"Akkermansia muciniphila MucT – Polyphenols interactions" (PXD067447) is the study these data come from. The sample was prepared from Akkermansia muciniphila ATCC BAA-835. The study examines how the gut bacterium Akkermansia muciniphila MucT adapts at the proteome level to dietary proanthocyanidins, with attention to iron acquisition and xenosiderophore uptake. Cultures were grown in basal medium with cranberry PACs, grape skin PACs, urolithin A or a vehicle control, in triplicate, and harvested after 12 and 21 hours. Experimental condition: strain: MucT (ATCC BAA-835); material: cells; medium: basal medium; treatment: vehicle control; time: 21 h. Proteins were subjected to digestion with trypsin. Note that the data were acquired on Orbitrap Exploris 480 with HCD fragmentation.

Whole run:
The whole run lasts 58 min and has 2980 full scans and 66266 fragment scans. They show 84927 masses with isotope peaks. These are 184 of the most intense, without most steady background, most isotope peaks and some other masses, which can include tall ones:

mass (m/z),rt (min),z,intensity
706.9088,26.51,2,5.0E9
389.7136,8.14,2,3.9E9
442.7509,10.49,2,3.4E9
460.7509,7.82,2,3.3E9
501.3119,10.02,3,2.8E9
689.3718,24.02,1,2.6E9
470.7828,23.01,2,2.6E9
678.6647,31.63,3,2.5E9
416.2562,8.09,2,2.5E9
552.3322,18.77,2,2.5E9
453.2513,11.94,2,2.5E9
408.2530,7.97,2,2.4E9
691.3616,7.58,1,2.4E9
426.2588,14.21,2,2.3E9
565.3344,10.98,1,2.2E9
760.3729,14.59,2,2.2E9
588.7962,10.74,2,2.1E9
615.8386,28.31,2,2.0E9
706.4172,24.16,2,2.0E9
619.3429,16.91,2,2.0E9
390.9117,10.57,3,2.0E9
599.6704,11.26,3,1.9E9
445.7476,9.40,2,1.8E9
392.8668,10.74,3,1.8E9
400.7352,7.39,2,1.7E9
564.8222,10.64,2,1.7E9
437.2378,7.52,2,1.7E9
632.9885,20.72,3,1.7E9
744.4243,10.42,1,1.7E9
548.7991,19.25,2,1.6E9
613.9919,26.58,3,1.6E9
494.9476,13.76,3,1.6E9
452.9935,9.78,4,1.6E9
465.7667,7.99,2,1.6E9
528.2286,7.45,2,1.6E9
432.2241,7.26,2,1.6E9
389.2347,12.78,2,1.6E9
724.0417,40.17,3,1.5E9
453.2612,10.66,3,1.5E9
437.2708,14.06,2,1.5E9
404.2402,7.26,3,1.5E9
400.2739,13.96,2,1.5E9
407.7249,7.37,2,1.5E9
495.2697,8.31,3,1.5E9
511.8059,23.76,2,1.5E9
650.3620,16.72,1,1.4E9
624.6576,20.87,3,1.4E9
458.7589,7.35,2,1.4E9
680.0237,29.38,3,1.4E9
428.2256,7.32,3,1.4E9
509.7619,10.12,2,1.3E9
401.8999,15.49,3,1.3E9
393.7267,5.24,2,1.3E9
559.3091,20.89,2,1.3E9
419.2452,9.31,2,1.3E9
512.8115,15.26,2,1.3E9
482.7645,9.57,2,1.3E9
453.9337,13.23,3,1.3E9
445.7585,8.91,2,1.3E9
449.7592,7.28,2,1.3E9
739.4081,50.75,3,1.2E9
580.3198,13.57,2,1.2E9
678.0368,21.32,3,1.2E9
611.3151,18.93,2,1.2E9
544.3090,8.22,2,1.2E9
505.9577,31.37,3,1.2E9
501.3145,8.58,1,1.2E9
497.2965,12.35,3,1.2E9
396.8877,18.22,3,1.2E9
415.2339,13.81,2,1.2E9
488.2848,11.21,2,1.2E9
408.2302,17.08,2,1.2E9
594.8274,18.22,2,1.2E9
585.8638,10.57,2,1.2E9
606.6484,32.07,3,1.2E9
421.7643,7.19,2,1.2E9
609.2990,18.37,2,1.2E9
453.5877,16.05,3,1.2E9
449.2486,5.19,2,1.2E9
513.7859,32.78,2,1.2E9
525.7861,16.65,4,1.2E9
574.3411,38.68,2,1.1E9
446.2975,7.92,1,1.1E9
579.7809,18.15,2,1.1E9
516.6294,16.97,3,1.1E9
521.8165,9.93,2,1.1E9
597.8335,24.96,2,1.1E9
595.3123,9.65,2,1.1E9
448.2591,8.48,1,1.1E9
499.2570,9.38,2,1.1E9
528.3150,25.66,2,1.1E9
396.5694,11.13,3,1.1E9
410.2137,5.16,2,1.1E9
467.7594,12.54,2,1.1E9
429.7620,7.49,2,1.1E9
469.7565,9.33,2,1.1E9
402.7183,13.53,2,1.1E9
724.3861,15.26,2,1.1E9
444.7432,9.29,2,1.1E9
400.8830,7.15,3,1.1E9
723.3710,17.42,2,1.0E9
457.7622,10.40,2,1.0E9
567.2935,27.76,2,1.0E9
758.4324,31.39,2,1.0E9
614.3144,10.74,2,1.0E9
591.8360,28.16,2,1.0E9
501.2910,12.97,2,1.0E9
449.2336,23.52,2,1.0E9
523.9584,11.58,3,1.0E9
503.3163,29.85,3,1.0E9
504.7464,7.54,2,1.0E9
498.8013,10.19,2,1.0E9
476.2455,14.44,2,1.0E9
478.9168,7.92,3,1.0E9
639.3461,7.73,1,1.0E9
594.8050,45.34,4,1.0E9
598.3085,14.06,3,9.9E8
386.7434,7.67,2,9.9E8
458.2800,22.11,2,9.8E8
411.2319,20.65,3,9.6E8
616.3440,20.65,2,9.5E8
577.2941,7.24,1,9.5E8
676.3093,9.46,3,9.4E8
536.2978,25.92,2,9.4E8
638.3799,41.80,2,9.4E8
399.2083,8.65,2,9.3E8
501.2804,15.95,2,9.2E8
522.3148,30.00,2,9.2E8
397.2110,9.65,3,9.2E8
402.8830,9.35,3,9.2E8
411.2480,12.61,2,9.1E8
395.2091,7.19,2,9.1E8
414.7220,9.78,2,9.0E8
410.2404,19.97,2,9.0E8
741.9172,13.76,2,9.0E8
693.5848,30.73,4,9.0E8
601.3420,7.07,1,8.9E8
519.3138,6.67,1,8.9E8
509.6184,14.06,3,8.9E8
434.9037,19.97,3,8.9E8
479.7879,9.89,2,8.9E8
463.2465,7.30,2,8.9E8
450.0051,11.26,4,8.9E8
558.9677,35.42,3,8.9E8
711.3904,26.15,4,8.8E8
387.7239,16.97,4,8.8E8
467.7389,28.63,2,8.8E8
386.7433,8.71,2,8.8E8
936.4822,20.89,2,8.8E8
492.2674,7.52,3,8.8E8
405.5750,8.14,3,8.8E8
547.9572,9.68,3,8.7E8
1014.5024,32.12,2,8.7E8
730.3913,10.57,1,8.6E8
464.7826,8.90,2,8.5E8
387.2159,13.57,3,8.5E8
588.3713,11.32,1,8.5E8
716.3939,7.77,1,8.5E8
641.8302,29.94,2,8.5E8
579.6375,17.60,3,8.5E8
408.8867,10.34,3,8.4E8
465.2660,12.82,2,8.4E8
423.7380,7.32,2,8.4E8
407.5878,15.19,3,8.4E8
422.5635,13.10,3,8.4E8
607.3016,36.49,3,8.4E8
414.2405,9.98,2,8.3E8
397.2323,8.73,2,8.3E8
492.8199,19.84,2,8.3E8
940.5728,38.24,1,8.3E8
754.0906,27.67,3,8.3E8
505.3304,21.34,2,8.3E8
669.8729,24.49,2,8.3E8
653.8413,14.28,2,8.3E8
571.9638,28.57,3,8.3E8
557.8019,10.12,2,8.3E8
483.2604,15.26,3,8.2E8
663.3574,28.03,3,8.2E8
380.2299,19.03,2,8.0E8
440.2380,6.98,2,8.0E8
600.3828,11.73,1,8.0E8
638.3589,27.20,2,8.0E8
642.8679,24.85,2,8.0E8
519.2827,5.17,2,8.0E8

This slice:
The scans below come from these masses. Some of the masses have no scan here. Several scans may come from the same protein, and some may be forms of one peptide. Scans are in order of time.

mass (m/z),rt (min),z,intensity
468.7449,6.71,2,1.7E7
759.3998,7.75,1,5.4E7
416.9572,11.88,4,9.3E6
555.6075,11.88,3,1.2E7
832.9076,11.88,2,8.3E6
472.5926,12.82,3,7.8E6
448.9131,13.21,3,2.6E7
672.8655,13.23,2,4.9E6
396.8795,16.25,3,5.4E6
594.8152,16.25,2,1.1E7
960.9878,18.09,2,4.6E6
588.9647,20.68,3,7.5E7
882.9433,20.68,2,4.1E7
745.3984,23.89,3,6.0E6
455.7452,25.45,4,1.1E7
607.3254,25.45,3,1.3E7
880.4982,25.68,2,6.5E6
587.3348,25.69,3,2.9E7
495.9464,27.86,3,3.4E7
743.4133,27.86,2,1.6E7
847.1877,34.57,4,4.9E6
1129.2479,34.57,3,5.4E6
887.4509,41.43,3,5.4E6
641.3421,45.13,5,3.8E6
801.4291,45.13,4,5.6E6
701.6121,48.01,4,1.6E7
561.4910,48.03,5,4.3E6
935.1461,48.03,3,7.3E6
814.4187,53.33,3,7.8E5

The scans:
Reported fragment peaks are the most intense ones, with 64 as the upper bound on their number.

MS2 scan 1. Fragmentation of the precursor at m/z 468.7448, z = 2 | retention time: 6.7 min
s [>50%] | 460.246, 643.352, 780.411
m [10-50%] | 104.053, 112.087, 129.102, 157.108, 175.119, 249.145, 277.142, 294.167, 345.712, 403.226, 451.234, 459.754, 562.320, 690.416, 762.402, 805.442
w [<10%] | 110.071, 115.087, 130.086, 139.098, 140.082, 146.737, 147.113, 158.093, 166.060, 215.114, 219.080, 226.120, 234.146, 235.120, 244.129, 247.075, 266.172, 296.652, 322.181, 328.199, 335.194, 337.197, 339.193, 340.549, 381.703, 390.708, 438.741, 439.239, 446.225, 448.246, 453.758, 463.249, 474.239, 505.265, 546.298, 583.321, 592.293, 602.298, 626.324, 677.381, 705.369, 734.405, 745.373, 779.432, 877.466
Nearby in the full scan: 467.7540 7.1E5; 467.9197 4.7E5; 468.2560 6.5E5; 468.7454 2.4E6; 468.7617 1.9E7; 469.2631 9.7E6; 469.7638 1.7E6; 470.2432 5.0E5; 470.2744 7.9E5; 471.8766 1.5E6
Potential peptides:
  MDKVQTSK (confidence 0.99)
Fragment assignments: 104.053 (Imm-M), 129.102 (y1-H2O), 130.086 (y1-NH3), 147.113 (y1), 219.080 (a2), 234.146 (y2), 247.075 (b2), 335.194 (y3), 337.197 (y6-NH3++), 345.712 (y6++), 403.226 (y7++), 446.225 (y4-NH3), 463.249 (y4), 474.239 (b4), 562.320 (y5), 602.298 (b5), 690.416 (y6), 805.442 (y7)
Looks chimeric with: RHPGGSLGR, 2+, precursor 468.76. Ions: 175.119 (y1), 294.167 (b2), 448.246 (b4), 505.265 (b5), 546.298 (y6), 592.293 (b6), 643.352 (y7), 762.402 (b8), 780.411 (y8)

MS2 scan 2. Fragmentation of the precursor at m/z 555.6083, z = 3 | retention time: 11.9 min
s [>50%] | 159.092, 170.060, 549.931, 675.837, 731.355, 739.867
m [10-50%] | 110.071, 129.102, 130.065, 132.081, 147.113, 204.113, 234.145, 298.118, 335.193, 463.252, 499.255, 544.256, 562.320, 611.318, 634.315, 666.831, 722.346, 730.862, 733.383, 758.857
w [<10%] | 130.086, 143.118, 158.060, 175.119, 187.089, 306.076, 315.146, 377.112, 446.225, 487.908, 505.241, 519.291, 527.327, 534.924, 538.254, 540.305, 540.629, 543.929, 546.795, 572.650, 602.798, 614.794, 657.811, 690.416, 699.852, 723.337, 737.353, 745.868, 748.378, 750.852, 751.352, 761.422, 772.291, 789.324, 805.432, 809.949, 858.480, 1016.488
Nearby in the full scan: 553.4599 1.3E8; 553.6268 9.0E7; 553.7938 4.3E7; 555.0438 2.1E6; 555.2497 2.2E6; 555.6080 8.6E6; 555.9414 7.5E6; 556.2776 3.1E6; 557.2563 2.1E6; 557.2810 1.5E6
Against scan 1, this peptide measures about 728.33 Da heavier. Recurring here: that scan's y1, y2, y3, y4, y5 and y6.
Potential peptides:
  WQEERMDKVQTSK (confidence 0.99)
Fragment assignments: 129.102 (y1-H2O), 130.086 (y1-NH3), 147.113 (y1), 159.092 (Imm-W), 234.145 (y2), 298.118 (b2-NH3), 315.146 (b2), 335.193 (y3), 446.225 (y4-NH3), 463.252 (y4), 546.795 (y9++), 549.931 (parent-NH3+++), 562.320 (y5), 602.798 (y10-NH3++), 611.318 (y10++), 666.831 (y11-H2O++), 675.837 (y11++), 690.416 (y6), 730.862 (y12-H2O++), 731.355 (y12-NH3++), 739.867 (y12++), 750.852 (b12-H2O++)
Looks chimeric with: CSDAVDSAVSR, 2+, precursor 555.25. Ions: 175.119 (y1), 306.076 (b3), 377.112 (b4), 519.291 (y5), 634.315 (y6), 733.383 (y7)

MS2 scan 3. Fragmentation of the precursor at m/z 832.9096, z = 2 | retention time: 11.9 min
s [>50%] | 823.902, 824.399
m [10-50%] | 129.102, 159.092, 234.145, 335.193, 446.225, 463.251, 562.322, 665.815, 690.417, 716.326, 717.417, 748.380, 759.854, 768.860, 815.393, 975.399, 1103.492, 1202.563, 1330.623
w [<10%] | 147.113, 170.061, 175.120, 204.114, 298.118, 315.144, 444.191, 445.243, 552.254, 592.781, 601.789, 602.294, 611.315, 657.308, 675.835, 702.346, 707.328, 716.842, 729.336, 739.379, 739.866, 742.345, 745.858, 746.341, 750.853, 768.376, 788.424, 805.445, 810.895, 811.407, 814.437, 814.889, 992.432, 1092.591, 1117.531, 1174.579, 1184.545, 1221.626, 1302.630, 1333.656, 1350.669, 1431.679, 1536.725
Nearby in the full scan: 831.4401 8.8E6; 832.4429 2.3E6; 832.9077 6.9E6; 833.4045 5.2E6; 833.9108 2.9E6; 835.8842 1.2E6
Same neutral mass as scan 2, in a different charge state and at about the same time. Shared peaks include scan 2's y2, y3, y4, y5, y6, y10++, y11++ and y12++.
Potential peptides:
  WQEERMDKVQTSK (confidence 0.99)
Fragment assignments: 129.102 (y1-H2O), 147.113 (y1), 159.092 (Imm-W), 234.145 (y2), 298.118 (b2-NH3), 315.144 (b2), 335.193 (y3), 444.191 (b3), 445.243 (y4-H2O), 446.225 (y4-NH3), 463.251 (y4), 552.254 (b8++), 562.322 (y5), 592.781 (b9-H2O++), 601.789 (b9++), 602.294 (b9++ isotope), 611.315 (y10++), 657.308 (b10-NH3++), 665.815 (b10++), 675.835 (y11++), 690.417 (y6), 707.328 (b11-H2O++), 729.336 (b5), 739.866 (y12++), 750.853 (b12-H2O++), 759.854 (b12++), 788.424 (y7-NH3), 805.445 (y7), 823.902 (parent-H2O++), 824.399 (parent-NH3++), 975.399 (b7), 1092.591 (y9), 1103.492 (b8), 1184.545 (b9-H2O), 1202.563 (b9), 1221.626 (y10), 1302.630 (a10), 1330.623 (b10), 1333.656 (y11-NH3), 1350.669 (y11), 1431.679 (b11)

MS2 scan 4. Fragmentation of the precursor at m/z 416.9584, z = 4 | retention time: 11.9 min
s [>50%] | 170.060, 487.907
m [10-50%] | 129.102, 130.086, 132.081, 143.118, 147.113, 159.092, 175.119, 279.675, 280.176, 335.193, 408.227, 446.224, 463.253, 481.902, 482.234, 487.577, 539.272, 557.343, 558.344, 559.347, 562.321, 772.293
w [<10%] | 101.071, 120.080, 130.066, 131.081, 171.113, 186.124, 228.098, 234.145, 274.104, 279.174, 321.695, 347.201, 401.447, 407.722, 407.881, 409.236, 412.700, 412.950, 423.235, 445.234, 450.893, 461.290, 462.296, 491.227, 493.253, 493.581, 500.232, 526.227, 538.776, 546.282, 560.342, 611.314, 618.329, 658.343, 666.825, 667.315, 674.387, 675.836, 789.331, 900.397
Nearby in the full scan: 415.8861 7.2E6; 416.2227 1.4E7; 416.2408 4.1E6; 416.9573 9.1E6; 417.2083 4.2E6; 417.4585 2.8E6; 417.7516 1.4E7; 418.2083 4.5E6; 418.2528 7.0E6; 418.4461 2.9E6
The same neutral mass as scan 3, in a different charge state and at about the same time. The peaks in common include that scan's y1, y2, y3, y4, y5, y10++ and y11++.
Potential peptides:
  WQEERMDKVQTSK (confidence 0.99)
Fragment assignments: 101.071 (Imm-Q), 129.102 (y1-H2O), 130.086 (y1-NH3), 147.113 (y1), 159.092 (Imm-W), 234.145 (y2), 335.193 (y3), 407.881 (y10+++), 412.700 (parent-NH3++++), 412.950 (parent-NH3++++ isotope), 446.224 (y4-NH3), 450.893 (y11+++), 463.253 (y4), 493.581 (y12+++), 562.321 (y5), 611.314 (y10++), 675.836 (y11++)

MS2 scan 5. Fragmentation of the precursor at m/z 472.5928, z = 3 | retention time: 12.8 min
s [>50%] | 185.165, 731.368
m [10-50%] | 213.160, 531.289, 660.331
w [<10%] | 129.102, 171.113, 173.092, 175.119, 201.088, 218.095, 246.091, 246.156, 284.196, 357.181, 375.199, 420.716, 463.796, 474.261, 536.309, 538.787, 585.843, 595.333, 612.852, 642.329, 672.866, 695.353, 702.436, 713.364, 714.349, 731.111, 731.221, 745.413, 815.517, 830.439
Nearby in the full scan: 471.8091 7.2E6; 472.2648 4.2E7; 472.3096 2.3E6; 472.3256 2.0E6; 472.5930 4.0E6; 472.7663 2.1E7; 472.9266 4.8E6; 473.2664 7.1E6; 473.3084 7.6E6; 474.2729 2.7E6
Potential peptides:
  AC(+71.04)VAVRPVDMKR (confidence 0.40)
  something else (confidence 0.60)
Fragment assignments: 175.119 (y1), 218.095 (a2), 246.091 (b2), 536.309 (y9++), 585.843 (y10++), 672.866 (y11++)

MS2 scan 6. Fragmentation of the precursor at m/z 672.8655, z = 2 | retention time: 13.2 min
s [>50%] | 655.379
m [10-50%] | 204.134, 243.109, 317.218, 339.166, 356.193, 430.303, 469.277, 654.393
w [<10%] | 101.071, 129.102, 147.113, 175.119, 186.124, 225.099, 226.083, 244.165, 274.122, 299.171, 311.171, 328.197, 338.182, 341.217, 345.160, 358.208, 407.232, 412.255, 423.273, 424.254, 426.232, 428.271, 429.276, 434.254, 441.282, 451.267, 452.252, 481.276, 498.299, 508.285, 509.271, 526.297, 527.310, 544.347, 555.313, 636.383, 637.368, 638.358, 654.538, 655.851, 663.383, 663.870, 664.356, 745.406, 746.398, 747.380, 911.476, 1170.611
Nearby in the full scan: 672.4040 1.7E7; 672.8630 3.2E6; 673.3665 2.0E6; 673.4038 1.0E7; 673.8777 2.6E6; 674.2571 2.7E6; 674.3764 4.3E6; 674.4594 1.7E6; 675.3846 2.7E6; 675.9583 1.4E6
Potential peptides:
  ACVAVRPVDMKR (confidence 0.90)
Fragment assignments: 175.119 (y1), 274.122 (b3), 345.160 (b4), 434.254 (y3), 664.356 (parent-NH3++), 745.406 (y6), 911.476 (b9), 1170.611 (b11)

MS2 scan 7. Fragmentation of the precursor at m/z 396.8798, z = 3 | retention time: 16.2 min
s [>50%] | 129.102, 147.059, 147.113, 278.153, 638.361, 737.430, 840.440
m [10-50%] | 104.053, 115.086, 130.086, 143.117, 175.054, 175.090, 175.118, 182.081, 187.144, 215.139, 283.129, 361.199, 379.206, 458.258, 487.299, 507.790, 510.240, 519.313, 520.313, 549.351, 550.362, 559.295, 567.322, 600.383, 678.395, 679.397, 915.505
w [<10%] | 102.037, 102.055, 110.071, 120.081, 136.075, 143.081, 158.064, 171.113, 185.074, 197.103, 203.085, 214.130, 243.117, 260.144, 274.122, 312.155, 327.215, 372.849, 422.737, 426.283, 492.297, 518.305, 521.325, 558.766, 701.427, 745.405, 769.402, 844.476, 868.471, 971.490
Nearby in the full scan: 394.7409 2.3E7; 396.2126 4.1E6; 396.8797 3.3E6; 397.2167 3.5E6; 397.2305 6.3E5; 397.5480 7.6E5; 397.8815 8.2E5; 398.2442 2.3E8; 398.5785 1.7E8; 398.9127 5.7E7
Potential peptides:
  ACVAVRPVDMK (confidence 0.99)
Fragment assignments: 104.053 (Imm-M), 129.102 (y1-H2O), 130.086 (y1-NH3), 147.059 (a2), 147.113 (y1), 175.054 (b2), 260.144 (y2-H2O), 274.122 (b3), 278.153 (y2), 312.155 (PVD internal), 327.215 (AVR internal), 422.737 (y7++), 426.283 (VAVR internal), 458.258 (y8++), 507.790 (y9++), 559.295 (y10++), 745.405 (y6), 844.476 (y7), 915.505 (y8)

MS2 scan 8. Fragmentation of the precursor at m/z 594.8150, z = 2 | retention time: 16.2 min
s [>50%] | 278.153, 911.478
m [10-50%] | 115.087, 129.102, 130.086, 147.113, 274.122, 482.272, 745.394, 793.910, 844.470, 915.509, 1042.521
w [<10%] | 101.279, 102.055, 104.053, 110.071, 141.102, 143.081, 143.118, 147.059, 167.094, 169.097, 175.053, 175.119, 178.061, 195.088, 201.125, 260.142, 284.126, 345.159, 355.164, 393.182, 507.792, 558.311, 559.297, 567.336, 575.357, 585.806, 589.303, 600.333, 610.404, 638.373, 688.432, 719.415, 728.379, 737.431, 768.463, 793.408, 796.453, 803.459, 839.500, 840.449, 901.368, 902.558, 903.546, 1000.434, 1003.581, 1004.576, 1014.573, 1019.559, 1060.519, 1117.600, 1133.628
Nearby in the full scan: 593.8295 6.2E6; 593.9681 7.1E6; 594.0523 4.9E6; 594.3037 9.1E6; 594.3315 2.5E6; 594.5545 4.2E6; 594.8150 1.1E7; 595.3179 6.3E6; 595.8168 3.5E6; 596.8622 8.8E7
Same neutral mass as scan 7, at another charge and at about the same time. Shared peaks include that scan's b3, y1, y2, y6, y7, y8, y9++ and y10++.
Potential peptides:
  ACVAVRPVDMK (confidence 0.99)
Fragment assignments: 104.053 (Imm-M), 129.102 (y1-H2O), 130.086 (y1-NH3), 147.059 (a2), 147.113 (y1), 175.053 (b2), 260.142 (y2-H2O), 274.122 (b3), 278.153 (y2), 345.159 (b4), 393.182 (y3), 507.792 (y9++), 559.297 (y10++), 585.806 (parent-H2O++), 589.303 (y5), 600.333 (b6), 728.379 (y6-NH3), 745.394 (y6), 796.453 (b8), 844.470 (y7), 911.478 (b9), 915.509 (y8), 1014.573 (y9), 1042.521 (b10), 1117.600 (y10)

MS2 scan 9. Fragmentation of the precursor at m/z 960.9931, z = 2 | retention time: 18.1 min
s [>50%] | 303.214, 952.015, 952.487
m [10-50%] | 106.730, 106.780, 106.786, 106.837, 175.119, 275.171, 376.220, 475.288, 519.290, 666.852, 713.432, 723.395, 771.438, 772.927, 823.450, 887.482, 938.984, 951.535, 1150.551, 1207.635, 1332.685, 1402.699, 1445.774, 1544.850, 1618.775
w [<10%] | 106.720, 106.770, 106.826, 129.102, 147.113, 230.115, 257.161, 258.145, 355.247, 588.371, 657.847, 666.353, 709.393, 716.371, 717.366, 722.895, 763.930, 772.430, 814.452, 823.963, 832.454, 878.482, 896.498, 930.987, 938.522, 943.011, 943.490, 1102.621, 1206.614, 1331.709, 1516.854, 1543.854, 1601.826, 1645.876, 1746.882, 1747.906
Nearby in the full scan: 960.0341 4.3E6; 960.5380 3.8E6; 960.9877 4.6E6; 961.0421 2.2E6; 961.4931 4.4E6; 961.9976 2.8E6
Potential peptides:
  RIASITEPNGTFDTDKR (confidence 0.90)
Fragment assignments: 175.119 (y1), 303.214 (y2), 519.290 (y4), 771.438 (b7), 952.487 (parent-NH3++), 1150.551 (y10), 1402.699 (b13), 1618.775 (b15), 1746.882 (b16)
Looks chimeric with: RVVKTEPGYATELVTQK, 2+, precursor 960.03. Ions: 147.113 (y1), 275.171 (y2), 355.247 (b3), 376.220 (y3), 475.288 (y4), 588.371 (y5), 713.432 (b6), 1543.854 (b14)

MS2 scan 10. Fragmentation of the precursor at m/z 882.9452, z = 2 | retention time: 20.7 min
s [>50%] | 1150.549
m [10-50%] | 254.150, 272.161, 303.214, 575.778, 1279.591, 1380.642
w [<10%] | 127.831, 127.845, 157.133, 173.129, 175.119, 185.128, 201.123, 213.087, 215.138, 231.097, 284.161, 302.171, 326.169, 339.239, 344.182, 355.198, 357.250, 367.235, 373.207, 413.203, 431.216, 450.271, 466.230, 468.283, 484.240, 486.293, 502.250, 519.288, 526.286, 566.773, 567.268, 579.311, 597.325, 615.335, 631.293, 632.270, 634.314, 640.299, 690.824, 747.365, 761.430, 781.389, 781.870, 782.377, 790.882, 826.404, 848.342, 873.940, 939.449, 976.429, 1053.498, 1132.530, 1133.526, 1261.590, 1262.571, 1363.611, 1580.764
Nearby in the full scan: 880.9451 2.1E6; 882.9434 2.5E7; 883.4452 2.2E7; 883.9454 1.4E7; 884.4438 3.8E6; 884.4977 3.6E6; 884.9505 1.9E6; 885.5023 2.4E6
Against scan 9, the neutral mass is about 156.10 Da lighter. The peaks in common include that scan's y1, y2, y4 and y10. Moved by the same mass: scan 9's b7 to 615.335 (b6 here).
Potential peptides:
  IASITEPNGTFDTDKR (confidence 0.99)
Fragment assignments: 157.133 (a2), 173.129 (SI-CO internal), 175.119 (y1), 185.128 (b2), 201.123 (SI internal), 213.087 (TE-H2O internal), 215.138 (IT internal), 231.097 (TE internal), 254.150 (b3-H2O), 272.161 (b3), 284.161 (SIT-H2O internal), 302.171 (SIT internal), 303.214 (y2), 326.169 (ITE-H2O internal), 344.182 (ITE internal), 367.235 (b4-H2O), 373.207 (ASIT internal), 431.216 (SITE internal), 468.283 (b5-H2O), 486.293 (b5), 519.288 (y4), 566.773 (y10-H2O++), 567.268 (y10-NH3++), 575.778 (y10++), 597.325 (b6-H2O), 615.335 (b6), 631.293 (y11-H2O++), 632.270 (PNGTFD internal), 634.314 (y5), 640.299 (y11++), 690.824 (y12++), 747.365 (y13++), 781.389 (y6), 781.870 (y14-H2O++), 782.377 (y14-H2O++ isotope), 790.882 (y14++), 826.404 (y15++), 873.940 (parent-H2O++), 939.449 (y8), 1053.498 (y9), 1132.530 (y10-H2O), 1133.526 (y10-NH3), 1150.549 (y10), 1261.590 (y11-H2O), 1262.571 (y11-NH3), 1279.591 (y11), 1363.611 (y12-NH3), 1380.642 (y12), 1580.764 (y14)

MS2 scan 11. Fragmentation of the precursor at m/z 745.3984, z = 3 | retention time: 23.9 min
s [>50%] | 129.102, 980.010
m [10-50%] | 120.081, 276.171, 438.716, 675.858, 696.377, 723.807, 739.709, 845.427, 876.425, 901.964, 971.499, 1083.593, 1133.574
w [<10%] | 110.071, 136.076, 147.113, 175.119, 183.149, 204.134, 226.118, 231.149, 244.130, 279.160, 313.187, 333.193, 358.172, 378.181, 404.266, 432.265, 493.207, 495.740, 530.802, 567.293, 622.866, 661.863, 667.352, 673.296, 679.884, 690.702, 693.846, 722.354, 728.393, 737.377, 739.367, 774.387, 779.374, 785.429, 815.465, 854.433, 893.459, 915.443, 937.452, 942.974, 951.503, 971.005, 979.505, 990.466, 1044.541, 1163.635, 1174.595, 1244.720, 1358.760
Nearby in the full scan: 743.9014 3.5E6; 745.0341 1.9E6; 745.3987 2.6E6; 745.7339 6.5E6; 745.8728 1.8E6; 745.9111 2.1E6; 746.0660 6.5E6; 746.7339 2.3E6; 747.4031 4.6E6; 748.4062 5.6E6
Potential peptides:
  FKGVLFRPDIANPGTKDCAGK (confidence 0.99)
Fragment assignments: 120.081 (Imm-F), 129.102 (y1-H2O), 147.113 (y1), 204.134 (y2), 244.130 (KD internal), 276.171 (b2), 333.193 (b3), 378.181 (y4), 404.266 (a4), 432.265 (b4), 438.716 (y9++), 493.207 (y5), 495.740 (y10++), 530.802 (b9++), 622.866 (b11++), 679.884 (b12++), 693.846 (y14++), 696.377 (y20+++), 722.354 (y7), 779.374 (y8), 845.427 (y16++), 876.425 (y9), 893.459 (y17-NH3++), 901.964 (y17++), 942.974 (y18-NH3++), 951.503 (y18++), 971.005 (y19-H2O++), 971.499 (b18-H2O++), 980.010 (y19++), 990.466 (y10), 1044.541 (b20++), 1174.595 (y12), 1244.720 (b11), 1358.760 (b12)

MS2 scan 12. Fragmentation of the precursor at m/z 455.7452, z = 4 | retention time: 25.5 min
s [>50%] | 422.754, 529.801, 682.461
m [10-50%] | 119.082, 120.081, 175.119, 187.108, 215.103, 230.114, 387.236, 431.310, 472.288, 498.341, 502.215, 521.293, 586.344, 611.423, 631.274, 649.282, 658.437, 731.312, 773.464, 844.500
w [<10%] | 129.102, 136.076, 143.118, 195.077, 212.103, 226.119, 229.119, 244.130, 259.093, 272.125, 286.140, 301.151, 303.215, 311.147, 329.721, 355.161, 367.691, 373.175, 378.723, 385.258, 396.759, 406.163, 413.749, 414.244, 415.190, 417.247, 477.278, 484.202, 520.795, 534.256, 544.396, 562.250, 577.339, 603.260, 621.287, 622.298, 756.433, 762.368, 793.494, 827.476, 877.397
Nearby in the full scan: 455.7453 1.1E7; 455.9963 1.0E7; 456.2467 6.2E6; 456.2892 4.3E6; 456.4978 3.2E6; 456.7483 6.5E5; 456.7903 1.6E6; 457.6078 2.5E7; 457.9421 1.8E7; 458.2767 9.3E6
Potential peptides:
  DKEEFLDVADNLKKR (confidence 0.99)
Fragment assignments: 120.081 (Imm-F), 175.119 (y1), 187.108 (DV-CO internal), 215.103 (DV internal), 226.119 (b2-H2O), 229.119 (LD internal), 244.130 (b2), 259.093 (EE internal), 286.140 (DVA internal), 303.215 (y2), 329.721 (y5++), 355.161 (b3-H2O), 373.175 (b3), 378.723 (y6-NH3++), 387.236 (y6++), 406.163 (EEF internal), 413.749 (y7-H2O++), 414.244 (y7-NH3++), 422.754 (y7++), 431.310 (y3), 472.288 (y8++), 484.202 (b4-H2O), 502.215 (b4), 520.795 (y9-H2O++), 521.293 (y9-NH3++), 529.801 (y9++), 534.256 (KEEF internal), 544.396 (y4), 577.339 (y10-H2O++), 586.344 (y10++), 621.287 (a5), 631.274 (b5-H2O), 649.282 (b5), 658.437 (y5), 756.433 (y6-NH3), 762.368 (b6), 773.464 (y6), 827.476 (y7-NH3), 844.500 (y7), 877.397 (b7)
Looks chimeric with: TQAILPLR, 2+, precursor 456.29. Ions: 230.114 (b2), 301.151 (b3), 385.258 (y3), 498.341 (y4), 611.423 (y5), 682.461 (y6)

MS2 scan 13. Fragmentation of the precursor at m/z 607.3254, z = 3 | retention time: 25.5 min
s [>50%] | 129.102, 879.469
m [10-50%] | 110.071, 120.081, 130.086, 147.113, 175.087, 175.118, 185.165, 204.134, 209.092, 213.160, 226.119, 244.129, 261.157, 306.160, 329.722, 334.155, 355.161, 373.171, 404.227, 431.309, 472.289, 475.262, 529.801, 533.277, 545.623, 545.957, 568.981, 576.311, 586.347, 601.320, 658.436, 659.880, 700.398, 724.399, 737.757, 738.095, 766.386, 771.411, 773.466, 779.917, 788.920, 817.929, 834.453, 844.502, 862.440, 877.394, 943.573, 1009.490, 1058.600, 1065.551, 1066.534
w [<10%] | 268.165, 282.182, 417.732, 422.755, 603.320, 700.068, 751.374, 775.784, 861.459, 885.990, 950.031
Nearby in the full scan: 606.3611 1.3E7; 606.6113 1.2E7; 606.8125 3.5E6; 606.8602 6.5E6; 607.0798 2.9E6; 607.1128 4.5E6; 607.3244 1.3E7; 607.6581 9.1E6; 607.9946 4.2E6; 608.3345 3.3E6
Same neutral mass as scan 12, in a different charge state and at about the same time. Recurring here: that scan's y5, y5++, y6, y7, y7++, y8++, y9++ and y10++.
Potential peptides:
  DKEEFLDVADNLKKR (confidence 0.99)
Fragment assignments: 120.081 (Imm-F), 175.118 (y1), 226.119 (b2-H2O), 244.129 (b2), 329.722 (y5++), 355.161 (b3-H2O), 373.171 (b3), 422.755 (y7++), 431.309 (y3), 472.289 (y8++), 529.801 (y9++), 568.981 (y14+++), 586.347 (y10++), 601.320 (parent-H2O+++), 658.436 (y5), 659.880 (y11++), 724.399 (y12++), 773.466 (y6), 779.917 (y13-H2O++), 788.920 (y13++), 844.502 (y7), 877.394 (b7), 943.573 (y8), 1058.600 (y9)
Looks chimeric with: FWLYRNEGK, 2+, precursor 606.81. Ions: 147.113 (y1), 204.134 (y2), 334.155 (b2), 603.320 (y5), 766.386 (y6), 879.469 (y7), 1009.490 (b7), 1065.551 (y8)

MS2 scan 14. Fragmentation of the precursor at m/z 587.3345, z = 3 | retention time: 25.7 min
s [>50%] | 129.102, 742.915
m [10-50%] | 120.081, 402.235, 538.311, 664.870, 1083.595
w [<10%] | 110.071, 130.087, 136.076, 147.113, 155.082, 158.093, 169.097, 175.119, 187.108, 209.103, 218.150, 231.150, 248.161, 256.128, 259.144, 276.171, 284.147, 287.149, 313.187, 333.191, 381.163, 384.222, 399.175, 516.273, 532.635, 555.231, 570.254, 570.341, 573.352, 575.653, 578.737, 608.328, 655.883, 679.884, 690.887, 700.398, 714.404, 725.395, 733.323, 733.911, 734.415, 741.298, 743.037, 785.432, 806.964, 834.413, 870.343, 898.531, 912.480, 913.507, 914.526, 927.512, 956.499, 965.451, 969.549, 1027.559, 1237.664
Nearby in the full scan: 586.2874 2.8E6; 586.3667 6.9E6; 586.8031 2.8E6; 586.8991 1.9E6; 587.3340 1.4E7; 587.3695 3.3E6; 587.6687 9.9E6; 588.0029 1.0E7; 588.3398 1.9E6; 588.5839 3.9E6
Against scan 11, this peptide measures about 474.19 Da lighter. The peaks in common include scan 11's b2, b3, b12++ and y1. Moved by the same mass, divided by the ion's charge: scan 11's y7 to 248.161 (y2 here), y9 to 402.235 (y4 here), y10 to 516.273 (y5 here), y12 to 700.398 (y7 here), y16++ to 608.328 (y11++ here).
Potential peptides:
  FKGVLFRPDIANPGTK (confidence 0.99)
Fragment assignments: 120.081 (Imm-F), 129.102 (y1-H2O), 130.087 (y1-NH3), 147.113 (y1), 155.082 (PG internal), 158.093 (b3-H2O++), 248.161 (y2), 256.128 (PGT internal), 259.144 (b2-NH3), 276.171 (b2), 333.191 (b3), 384.222 (y4-H2O), 402.235 (y4), 516.273 (y5), 538.311 (y15+++), 608.328 (y11++), 664.870 (y12++), 679.884 (b12++), 700.398 (y7), 714.404 (y13++), 733.911 (y14-H2O++), 734.415 (y14-H2O++ isotope), 742.915 (y14++), 806.964 (y15++), 912.480 (y9)

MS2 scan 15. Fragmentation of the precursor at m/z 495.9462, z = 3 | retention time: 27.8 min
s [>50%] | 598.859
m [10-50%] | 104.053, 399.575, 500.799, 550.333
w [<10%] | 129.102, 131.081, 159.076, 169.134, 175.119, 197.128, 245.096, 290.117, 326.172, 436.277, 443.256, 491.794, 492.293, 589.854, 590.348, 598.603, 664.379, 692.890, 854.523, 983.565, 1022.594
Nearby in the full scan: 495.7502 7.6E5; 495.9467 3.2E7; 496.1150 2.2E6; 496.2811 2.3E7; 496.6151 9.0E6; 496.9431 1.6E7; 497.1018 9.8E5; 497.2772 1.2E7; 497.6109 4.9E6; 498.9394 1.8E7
Potential peptides:
  TGMPVEGGSLRLLR (confidence 0.50)
  TGMPVEGGSLRILR (confidence 0.50)
Fragment assignments (top candidate): 104.053 (Imm-M), 131.081 (a2), 159.076 (b2), 169.134 (PV-CO internal), 175.119 (y1), 197.128 (PV internal), 290.117 (b3), 326.172 (PVE internal), 399.575 (y11+++), 436.277 (y8++), 443.256 (y12+++), 491.794 (y9-H2O++), 492.293 (y9-H2O++ isotope), 500.799 (y9++), 550.333 (y10++), 589.854 (y11-H2O++), 590.348 (y11-NH3++), 598.859 (y11++), 664.379 (y12++), 692.890 (y13++), 854.523 (y8-NH3), 983.565 (y9-NH3)

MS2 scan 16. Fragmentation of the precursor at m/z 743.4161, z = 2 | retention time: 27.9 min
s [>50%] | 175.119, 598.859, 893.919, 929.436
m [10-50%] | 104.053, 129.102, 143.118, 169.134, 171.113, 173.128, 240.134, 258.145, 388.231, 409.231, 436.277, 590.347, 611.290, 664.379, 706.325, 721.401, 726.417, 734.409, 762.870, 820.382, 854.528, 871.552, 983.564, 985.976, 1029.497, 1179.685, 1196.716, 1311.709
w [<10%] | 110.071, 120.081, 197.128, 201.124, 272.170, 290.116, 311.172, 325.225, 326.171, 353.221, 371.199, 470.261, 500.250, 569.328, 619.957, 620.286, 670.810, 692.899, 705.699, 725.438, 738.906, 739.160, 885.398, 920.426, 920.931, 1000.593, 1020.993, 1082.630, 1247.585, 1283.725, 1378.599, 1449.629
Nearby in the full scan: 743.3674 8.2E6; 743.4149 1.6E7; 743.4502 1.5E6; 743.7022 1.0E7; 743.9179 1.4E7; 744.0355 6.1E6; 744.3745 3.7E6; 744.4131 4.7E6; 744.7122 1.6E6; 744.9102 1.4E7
Potential peptides:
  TGMPVEGGSLRLLR (confidence 0.50)
  TGMPVEGGSLRILR (confidence 0.50)
Fragment assignments (top candidate): 104.053 (Imm-M), 169.134 (PV-CO internal), 173.128 (SL-CO internal), 175.119 (y1), 197.128 (PV internal), 201.124 (SL internal), 240.134 (GSL-H2O internal), 258.145 (GSL internal), 290.116 (b3), 326.171 (PVE internal), 436.277 (y8++), 590.347 (y11-NH3++), 598.859 (y11++), 664.379 (y12++), 692.899 (y13++), 734.409 (parent-H2O++), 854.528 (y8-NH3), 871.552 (y8), 929.436 (b10), 983.564 (y9-NH3), 1000.593 (y9), 1082.630 (y10-NH3), 1179.685 (y11-NH3), 1196.716 (y11), 1311.709 (b13)

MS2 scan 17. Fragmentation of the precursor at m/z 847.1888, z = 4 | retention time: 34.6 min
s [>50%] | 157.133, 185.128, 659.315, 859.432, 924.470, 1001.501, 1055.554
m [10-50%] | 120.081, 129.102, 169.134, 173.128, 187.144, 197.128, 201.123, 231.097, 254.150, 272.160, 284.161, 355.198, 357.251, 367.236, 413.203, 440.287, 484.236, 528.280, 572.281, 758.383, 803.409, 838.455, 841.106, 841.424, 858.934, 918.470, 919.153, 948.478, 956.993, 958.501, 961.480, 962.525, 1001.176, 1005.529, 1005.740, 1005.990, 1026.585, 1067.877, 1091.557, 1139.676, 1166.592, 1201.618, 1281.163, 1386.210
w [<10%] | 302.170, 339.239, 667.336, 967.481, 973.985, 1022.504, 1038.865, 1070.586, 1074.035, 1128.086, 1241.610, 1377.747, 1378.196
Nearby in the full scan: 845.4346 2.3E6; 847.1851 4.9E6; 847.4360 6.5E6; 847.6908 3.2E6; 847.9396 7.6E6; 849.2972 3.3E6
Against scan 10, the neutral mass is about 1620.85 Da heavier. Shared peaks include scan 10's b2 and b3. Shifted by that mass, divided by the ion's charge: scan 10's y10++ to 1386.210 (y25++ here).
Potential peptides:
  IASITEPNGTFDTDKRTLLAGEPVTVSFSYR (confidence 0.99)
Fragment assignments: 120.081 (Imm-F), 157.133 (a2), 169.134 (PV-CO internal), 173.128 (SI-CO internal), 185.128 (b2), 197.128 (PV internal), 201.123 (SI internal), 231.097 (TE internal), 254.150 (b3-H2O), 272.160 (b3), 284.161 (SIT-H2O internal), 302.170 (SIT internal), 367.236 (b4-H2O), 528.280 (y9++), 572.281 (y4), 659.315 (y5), 758.383 (y6), 841.424 (y7-H2O), 859.432 (y7), 924.470 (b17++), 958.501 (y8), 962.525 (y17++), 967.481 (y26+++), 1001.176 (y27+++), 1038.865 (y28+++), 1055.554 (y9), 1067.877 (y29+++), 1070.586 (y19++), 1091.557 (y30+++), 1128.086 (y20++), 1166.592 (y10-H2O), 1201.618 (y21++), 1241.610 (y11), 1386.210 (y25++)

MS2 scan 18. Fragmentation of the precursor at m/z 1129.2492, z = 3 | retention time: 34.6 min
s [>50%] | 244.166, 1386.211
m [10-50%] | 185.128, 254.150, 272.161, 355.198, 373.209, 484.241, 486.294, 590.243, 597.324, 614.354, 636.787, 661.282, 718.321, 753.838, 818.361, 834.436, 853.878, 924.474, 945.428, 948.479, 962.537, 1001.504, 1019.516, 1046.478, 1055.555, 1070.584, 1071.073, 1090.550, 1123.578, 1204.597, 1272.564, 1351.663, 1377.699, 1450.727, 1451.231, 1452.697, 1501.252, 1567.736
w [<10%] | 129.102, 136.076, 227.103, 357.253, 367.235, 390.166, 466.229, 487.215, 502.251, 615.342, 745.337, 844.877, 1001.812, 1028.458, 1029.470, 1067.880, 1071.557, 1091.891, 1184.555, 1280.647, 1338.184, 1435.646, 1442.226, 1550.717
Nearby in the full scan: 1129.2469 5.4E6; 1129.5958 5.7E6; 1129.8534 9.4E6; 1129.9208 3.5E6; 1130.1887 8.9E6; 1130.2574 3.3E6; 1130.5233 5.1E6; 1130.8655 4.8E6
Same neutral mass as scan 17, in a different charge state and at about the same time. Shared peaks include scan 17's b2, b3, b17++, y9, y17++, y19++, y25++ and y29+++.
Potential peptides:
  IASITEPNGTFDTDKRTLLAGEPVTVSFSYR (confidence 0.90)
Fragment assignments: 136.076 (Imm-Y), 185.128 (b2), 227.103 (EP internal), 244.166 (a3), 254.150 (b3-H2O), 272.161 (b3), 367.235 (b4-H2O), 486.294 (b5), 597.324 (b6-H2O), 615.342 (b6), 924.474 (b17++), 962.537 (y17++), 1055.555 (y9), 1067.880 (y29+++), 1070.584 (y19++), 1123.578 (parent-NH3+++), 1280.647 (y23++), 1377.699 (y25-NH3++), 1386.211 (y25++), 1442.226 (y26-NH3++), 1450.727 (y26++), 1451.231 (y26++ isotope), 1501.252 (y27++)
Looks chimeric with: TAENANKTDTPEYAEAIDTFNAANGYQLEPK, 3+, precursor 1129.53. Ions: 373.209 (y3), 487.215 (b5), 614.354 (y5), 834.436 (y7), 945.428 (b9), 948.479 (y8), 1019.516 (y9), 1046.478 (b10), 1090.550 (y10), 1204.597 (y11), 1351.663 (y12), 1435.646 (b13), 1567.736 (y14)

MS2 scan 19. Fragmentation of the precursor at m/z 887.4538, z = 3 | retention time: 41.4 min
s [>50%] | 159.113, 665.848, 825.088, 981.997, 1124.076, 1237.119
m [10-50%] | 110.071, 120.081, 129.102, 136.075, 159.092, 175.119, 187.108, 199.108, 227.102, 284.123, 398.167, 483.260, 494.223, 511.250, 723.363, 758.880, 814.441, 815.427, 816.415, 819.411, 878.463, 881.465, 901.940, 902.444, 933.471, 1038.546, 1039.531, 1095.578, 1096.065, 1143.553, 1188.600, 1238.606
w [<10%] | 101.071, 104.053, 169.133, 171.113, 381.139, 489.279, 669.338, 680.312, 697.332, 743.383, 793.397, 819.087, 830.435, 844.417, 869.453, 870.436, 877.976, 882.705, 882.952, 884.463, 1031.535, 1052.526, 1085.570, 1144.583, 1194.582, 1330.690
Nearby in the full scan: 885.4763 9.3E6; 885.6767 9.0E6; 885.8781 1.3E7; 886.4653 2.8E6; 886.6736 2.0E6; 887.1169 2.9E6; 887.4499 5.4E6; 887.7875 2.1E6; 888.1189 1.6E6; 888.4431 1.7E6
Potential peptides:
  SVPEGNLWFLADARTGMPVEGGSLR isolated at M+1 (confidence 0.99)
Fragment assignments: 104.053 (Imm-M), 120.081 (Imm-F), 159.092 (Imm-W), 159.113 (a2), 175.119 (y1), 187.108 (b2), 199.108 (PE-CO internal), 227.102 (PE internal), 284.123 (PEG internal), 398.167 (PEGN internal), 489.279 (y5), 511.250 (PEGNL internal), 665.848 (y13++), 697.332 (PEGNLW internal), 723.363 (y14++), 758.880 (y15++), 814.441 (y8), 815.427 (y16++), 981.997 (y18++), 1038.546 (y19++), 1124.076 (y21++), 1188.600 (y22++), 1237.119 (y23++), 1330.690 (y13)

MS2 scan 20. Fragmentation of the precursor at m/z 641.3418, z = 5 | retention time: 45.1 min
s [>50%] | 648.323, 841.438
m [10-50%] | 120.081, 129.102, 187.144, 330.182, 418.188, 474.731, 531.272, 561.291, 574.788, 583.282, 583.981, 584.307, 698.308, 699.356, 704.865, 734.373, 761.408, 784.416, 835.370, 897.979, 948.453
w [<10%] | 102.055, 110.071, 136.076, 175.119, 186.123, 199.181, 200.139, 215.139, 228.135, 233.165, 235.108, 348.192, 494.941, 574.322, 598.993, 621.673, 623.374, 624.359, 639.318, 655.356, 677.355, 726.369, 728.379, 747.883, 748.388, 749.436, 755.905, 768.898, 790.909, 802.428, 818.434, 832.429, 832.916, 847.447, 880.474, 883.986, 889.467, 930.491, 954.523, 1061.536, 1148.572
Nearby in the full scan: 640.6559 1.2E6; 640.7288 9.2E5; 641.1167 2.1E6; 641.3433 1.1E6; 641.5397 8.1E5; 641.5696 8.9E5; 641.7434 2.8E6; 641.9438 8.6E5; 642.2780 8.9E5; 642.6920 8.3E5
Potential peptides:
  TLGKAYKDRYSNLGNLLFSLLHDSSYAR (confidence 0.99)
Fragment assignments: 110.071 (Imm-H), 120.081 (Imm-F), 136.076 (Imm-Y), 175.119 (y1), 186.123 (GK internal), 187.144 (a2), 200.139 (KA internal), 215.139 (b2), 228.135 (NL internal), 235.108 (AY internal), 330.182 (LFS-H2O internal), 348.192 (LFS internal), 418.188 (y7++), 474.731 (y8++), 531.272 (y9++), 561.291 (b15+++), 574.788 (y10++), 583.282 (y5), 598.993 (b16+++), 639.318 (y11-H2O++), 648.323 (y11++), 698.308 (y6), 699.356 (b12++), 704.865 (y12++), 755.905 (b13++), 761.408 (y13++), 784.416 (b14++), 818.434 (y14++), 832.429 (b15-H2O++), 832.916 (b15-NH3++), 835.370 (y7), 841.438 (b15++), 889.467 (b16-NH3++), 897.979 (b16++), 948.453 (y8), 954.523 (b17++), 1061.536 (y9), 1148.572 (y10)

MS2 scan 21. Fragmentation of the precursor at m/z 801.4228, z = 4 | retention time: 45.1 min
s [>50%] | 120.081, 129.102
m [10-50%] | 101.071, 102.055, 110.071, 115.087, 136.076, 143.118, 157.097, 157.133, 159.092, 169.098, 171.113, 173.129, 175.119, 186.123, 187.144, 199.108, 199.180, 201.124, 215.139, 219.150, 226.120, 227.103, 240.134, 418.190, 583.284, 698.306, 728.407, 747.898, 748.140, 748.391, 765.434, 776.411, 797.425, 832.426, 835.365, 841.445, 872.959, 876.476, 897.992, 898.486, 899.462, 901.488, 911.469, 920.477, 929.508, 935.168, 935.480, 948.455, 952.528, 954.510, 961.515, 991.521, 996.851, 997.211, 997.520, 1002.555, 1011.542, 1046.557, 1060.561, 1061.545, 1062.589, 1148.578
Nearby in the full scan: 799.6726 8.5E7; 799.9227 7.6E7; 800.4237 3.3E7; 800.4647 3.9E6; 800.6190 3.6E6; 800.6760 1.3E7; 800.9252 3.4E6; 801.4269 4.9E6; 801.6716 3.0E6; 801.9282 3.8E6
Same neutral mass as scan 20, in a different charge state and at about the same time. The peaks in common include scan 20's y1, y5, y6, y7, y7++, y8, y9 and y10.
Potential peptides:
  TLGKAYKDRYSNLGNLLFSLLHDSSYAR (confidence 0.90)
Fragment assignments: 110.071 (Imm-H), 120.081 (Imm-F), 136.076 (Imm-Y), 175.119 (y1), 187.144 (a2), 215.139 (b2), 418.190 (y7++), 583.284 (y5), 698.306 (y6), 832.426 (b15-H2O++), 835.365 (y7), 841.445 (b15++), 897.992 (b16++), 911.469 (y23+++), 948.455 (y8), 954.510 (b17++), 996.851 (y26+++), 1061.545 (y9), 1148.578 (y10)

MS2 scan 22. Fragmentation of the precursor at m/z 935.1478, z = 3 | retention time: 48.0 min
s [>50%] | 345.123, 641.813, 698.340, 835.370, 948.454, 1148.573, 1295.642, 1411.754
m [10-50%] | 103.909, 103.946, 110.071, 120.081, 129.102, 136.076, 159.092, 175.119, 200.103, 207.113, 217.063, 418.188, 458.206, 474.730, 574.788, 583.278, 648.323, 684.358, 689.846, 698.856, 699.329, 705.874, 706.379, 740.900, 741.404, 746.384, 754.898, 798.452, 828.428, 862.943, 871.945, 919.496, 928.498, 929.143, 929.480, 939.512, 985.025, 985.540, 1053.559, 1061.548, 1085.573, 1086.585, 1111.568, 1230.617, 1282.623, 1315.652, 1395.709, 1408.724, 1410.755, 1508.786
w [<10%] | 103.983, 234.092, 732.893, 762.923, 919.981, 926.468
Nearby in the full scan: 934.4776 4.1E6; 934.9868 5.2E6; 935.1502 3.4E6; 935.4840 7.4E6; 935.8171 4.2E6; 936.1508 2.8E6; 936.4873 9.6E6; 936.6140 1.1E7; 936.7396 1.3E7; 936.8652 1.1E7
Relative to scan 21, the neutral mass is about 399.24 Da lighter. Recurring here: that scan's y1, y5, y7, y7++, y8, y9 and y10. Moved by the same mass, divided by the ion's charge: that scan's b15++ to 641.813 (b11++ here), b17++ to 754.898 (b13++ here).
Potential peptides:
  AYKDRYSNLGNLLFSLLHDSSYAR (confidence 0.90)
Fragment assignments: 110.071 (Imm-H), 120.081 (Imm-F), 136.076 (Imm-Y), 175.119 (y1), 207.113 (a2), 418.188 (y7++), 474.730 (y8++), 574.788 (y10++), 583.278 (y5), 641.813 (b11++), 648.323 (y11++), 689.846 (b12-NH3++), 746.384 (b13-NH3++), 754.898 (b13++), 828.428 (b14++), 835.370 (y7), 862.943 (b15-H2O++), 871.945 (b15++), 919.981 (b16-NH3++), 928.498 (b16++), 929.143 (parent-H2O+++), 948.454 (y8), 985.025 (b17++), 1053.559 (b18++), 1061.548 (y9), 1148.573 (y10), 1282.623 (b11), 1295.642 (y11), 1395.709 (b12), 1408.724 (y12), 1508.786 (b13)

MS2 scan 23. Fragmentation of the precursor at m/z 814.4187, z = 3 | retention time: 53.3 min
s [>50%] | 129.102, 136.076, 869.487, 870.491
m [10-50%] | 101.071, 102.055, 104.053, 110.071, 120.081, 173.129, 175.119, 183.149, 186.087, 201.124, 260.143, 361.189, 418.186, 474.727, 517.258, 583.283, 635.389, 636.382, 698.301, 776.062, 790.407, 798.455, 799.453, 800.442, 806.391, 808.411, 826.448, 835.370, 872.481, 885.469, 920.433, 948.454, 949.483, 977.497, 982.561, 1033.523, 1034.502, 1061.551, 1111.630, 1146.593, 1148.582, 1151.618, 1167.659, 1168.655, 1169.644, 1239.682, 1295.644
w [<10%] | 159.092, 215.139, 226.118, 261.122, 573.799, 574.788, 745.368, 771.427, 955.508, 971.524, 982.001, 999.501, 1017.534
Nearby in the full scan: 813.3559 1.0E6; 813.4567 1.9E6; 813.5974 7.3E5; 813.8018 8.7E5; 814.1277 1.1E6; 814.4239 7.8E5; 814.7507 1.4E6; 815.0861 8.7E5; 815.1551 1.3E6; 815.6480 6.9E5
Relative to scan 22, this peptide measures about 362.19 Da lighter. Recurring here: that scan's y7, y7++, y8, y8++, y9, y10, y10++ and y11. Moved by the same mass, divided by the ion's charge: that scan's b11 to 920.433 (b8 here), b12 to 1033.523 (b9 here), b13 to 1146.593 (b10 here), b13++ to 573.799 (b10++ here).
Potential peptides:
  DRYSNLGNLLFSLLHDSSYAR (confidence 0.90)
Fragment assignments: 110.071 (Imm-H), 120.081 (Imm-F), 136.076 (Imm-Y), 175.119 (y1), 418.186 (y7++), 474.727 (y8++), 517.258 (b9++), 573.799 (b10++), 574.788 (y10++), 583.283 (y5), 698.301 (y6), 806.391 (b7), 808.411 (parent-H2O+++), 835.370 (y7), 920.433 (b8), 948.454 (y8), 1033.523 (b9), 1061.551 (y9), 1146.593 (b10), 1148.582 (y10), 1295.644 (y11)
Looks chimeric with: MKTPITVTVTGAAGQIAYSLLFR, 3+, precursor 813.46. Ions: 260.143 (b2), 361.189 (b3), 635.389 (y5), 798.455 (y6), 869.487 (y7), 1167.659 (y10)

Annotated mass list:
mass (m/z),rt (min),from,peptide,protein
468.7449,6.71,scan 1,MDKVQTSK,Alpha-2-macroglobulin domain protein (B2ULJ9)
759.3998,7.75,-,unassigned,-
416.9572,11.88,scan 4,WQEERMDKVQTSK,Alpha-2-macroglobulin domain protein (B2ULJ9)
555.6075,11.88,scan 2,WQEERMDKVQTSK,Alpha-2-macroglobulin domain protein (B2ULJ9)
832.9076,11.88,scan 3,WQEERMDKVQTSK,Alpha-2-macroglobulin domain protein (B2ULJ9)
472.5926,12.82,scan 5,AC(+71.04)VAVRPVDMKR (only a guess),"Alpha-2-macroglobulin domain protein (B2ULJ9), if the peptide is right"
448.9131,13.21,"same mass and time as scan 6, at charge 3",ACVAVRPVDMKR,Alpha-2-macroglobulin domain protein (B2ULJ9)
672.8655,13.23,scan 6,ACVAVRPVDMKR,Alpha-2-macroglobulin domain protein (B2ULJ9)
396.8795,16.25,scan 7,ACVAVRPVDMK,Alpha-2-macroglobulin domain protein (B2ULJ9)
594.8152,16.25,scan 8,ACVAVRPVDMK,Alpha-2-macroglobulin domain protein (B2ULJ9)
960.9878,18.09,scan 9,RIASITEPNGTFDTDKR,Alpha-2-macroglobulin domain protein (B2ULJ9)
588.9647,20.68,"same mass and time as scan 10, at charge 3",IASITEPNGTFDTDKR,Alpha-2-macroglobulin domain protein (B2ULJ9)
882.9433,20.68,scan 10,IASITEPNGTFDTDKR,Alpha-2-macroglobulin domain protein (B2ULJ9)
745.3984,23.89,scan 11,FKGVLFRPDIANPGTKDCAGK,Alpha-2-macroglobulin domain protein (B2ULJ9)
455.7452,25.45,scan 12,DKEEFLDVADNLKKR,Alpha-2-macroglobulin domain protein (B2ULJ9)
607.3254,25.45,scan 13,DKEEFLDVADNLKKR,Alpha-2-macroglobulin domain protein (B2ULJ9)
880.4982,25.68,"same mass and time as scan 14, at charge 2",FKGVLFRPDIANPGTK,Alpha-2-macroglobulin domain protein (B2ULJ9)
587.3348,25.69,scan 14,FKGVLFRPDIANPGTK,Alpha-2-macroglobulin domain protein (B2ULJ9)
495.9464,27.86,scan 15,TGMPVEGGSLRLLR (I or L uncertain),Alpha-2-macroglobulin domain protein (B2ULJ9)
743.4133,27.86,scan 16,TGMPVEGGSLRLLR (I or L uncertain),Alpha-2-macroglobulin domain protein (B2ULJ9)
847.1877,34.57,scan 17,IASITEPNGTFDTDKRTLLAGEPVTVSFSYR,Alpha-2-macroglobulin domain protein (B2ULJ9)
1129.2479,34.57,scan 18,IASITEPNGTFDTDKRTLLAGEPVTVSFSYR,Alpha-2-macroglobulin domain protein (B2ULJ9)
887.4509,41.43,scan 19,SVPEGNLWFLADARTGMPVEGGSLR isolated at M+1,Alpha-2-macroglobulin domain protein (B2ULJ9)
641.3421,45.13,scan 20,TLGKAYKDRYSNLGNLLFSLLHDSSYAR,Alpha-2-macroglobulin domain protein (B2ULJ9)
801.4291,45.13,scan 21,TLGKAYKDRYSNLGNLLFSLLHDSSYAR,Alpha-2-macroglobulin domain protein (B2ULJ9)
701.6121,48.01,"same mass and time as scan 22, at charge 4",AYKDRYSNLGNLLFSLLHDSSYAR,Alpha-2-macroglobulin domain protein (B2ULJ9)
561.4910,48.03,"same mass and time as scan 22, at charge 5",AYKDRYSNLGNLLFSLLHDSSYAR,Alpha-2-macroglobulin domain protein (B2ULJ9)
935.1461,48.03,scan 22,AYKDRYSNLGNLLFSLLHDSSYAR,Alpha-2-macroglobulin domain protein (B2ULJ9)
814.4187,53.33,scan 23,DRYSNLGNLLFSLLHDSSYAR,Alpha-2-macroglobulin domain protein (B2ULJ9)

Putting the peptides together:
- Scans 1, 2, 3, 4, 6, 7, 8, 9, 10, 11, 12, 13, 14, 15, 16, 17, 18, 19, 20, 21, 22 and 23: 15 peptides of Alpha-2-macroglobulin domain protein (Amuc_1565, B2ULJ9). These scans cover residues 417-462, 467-519, 582-609 and 704-724 of its 2125 residues. Scan 5 may belong here too.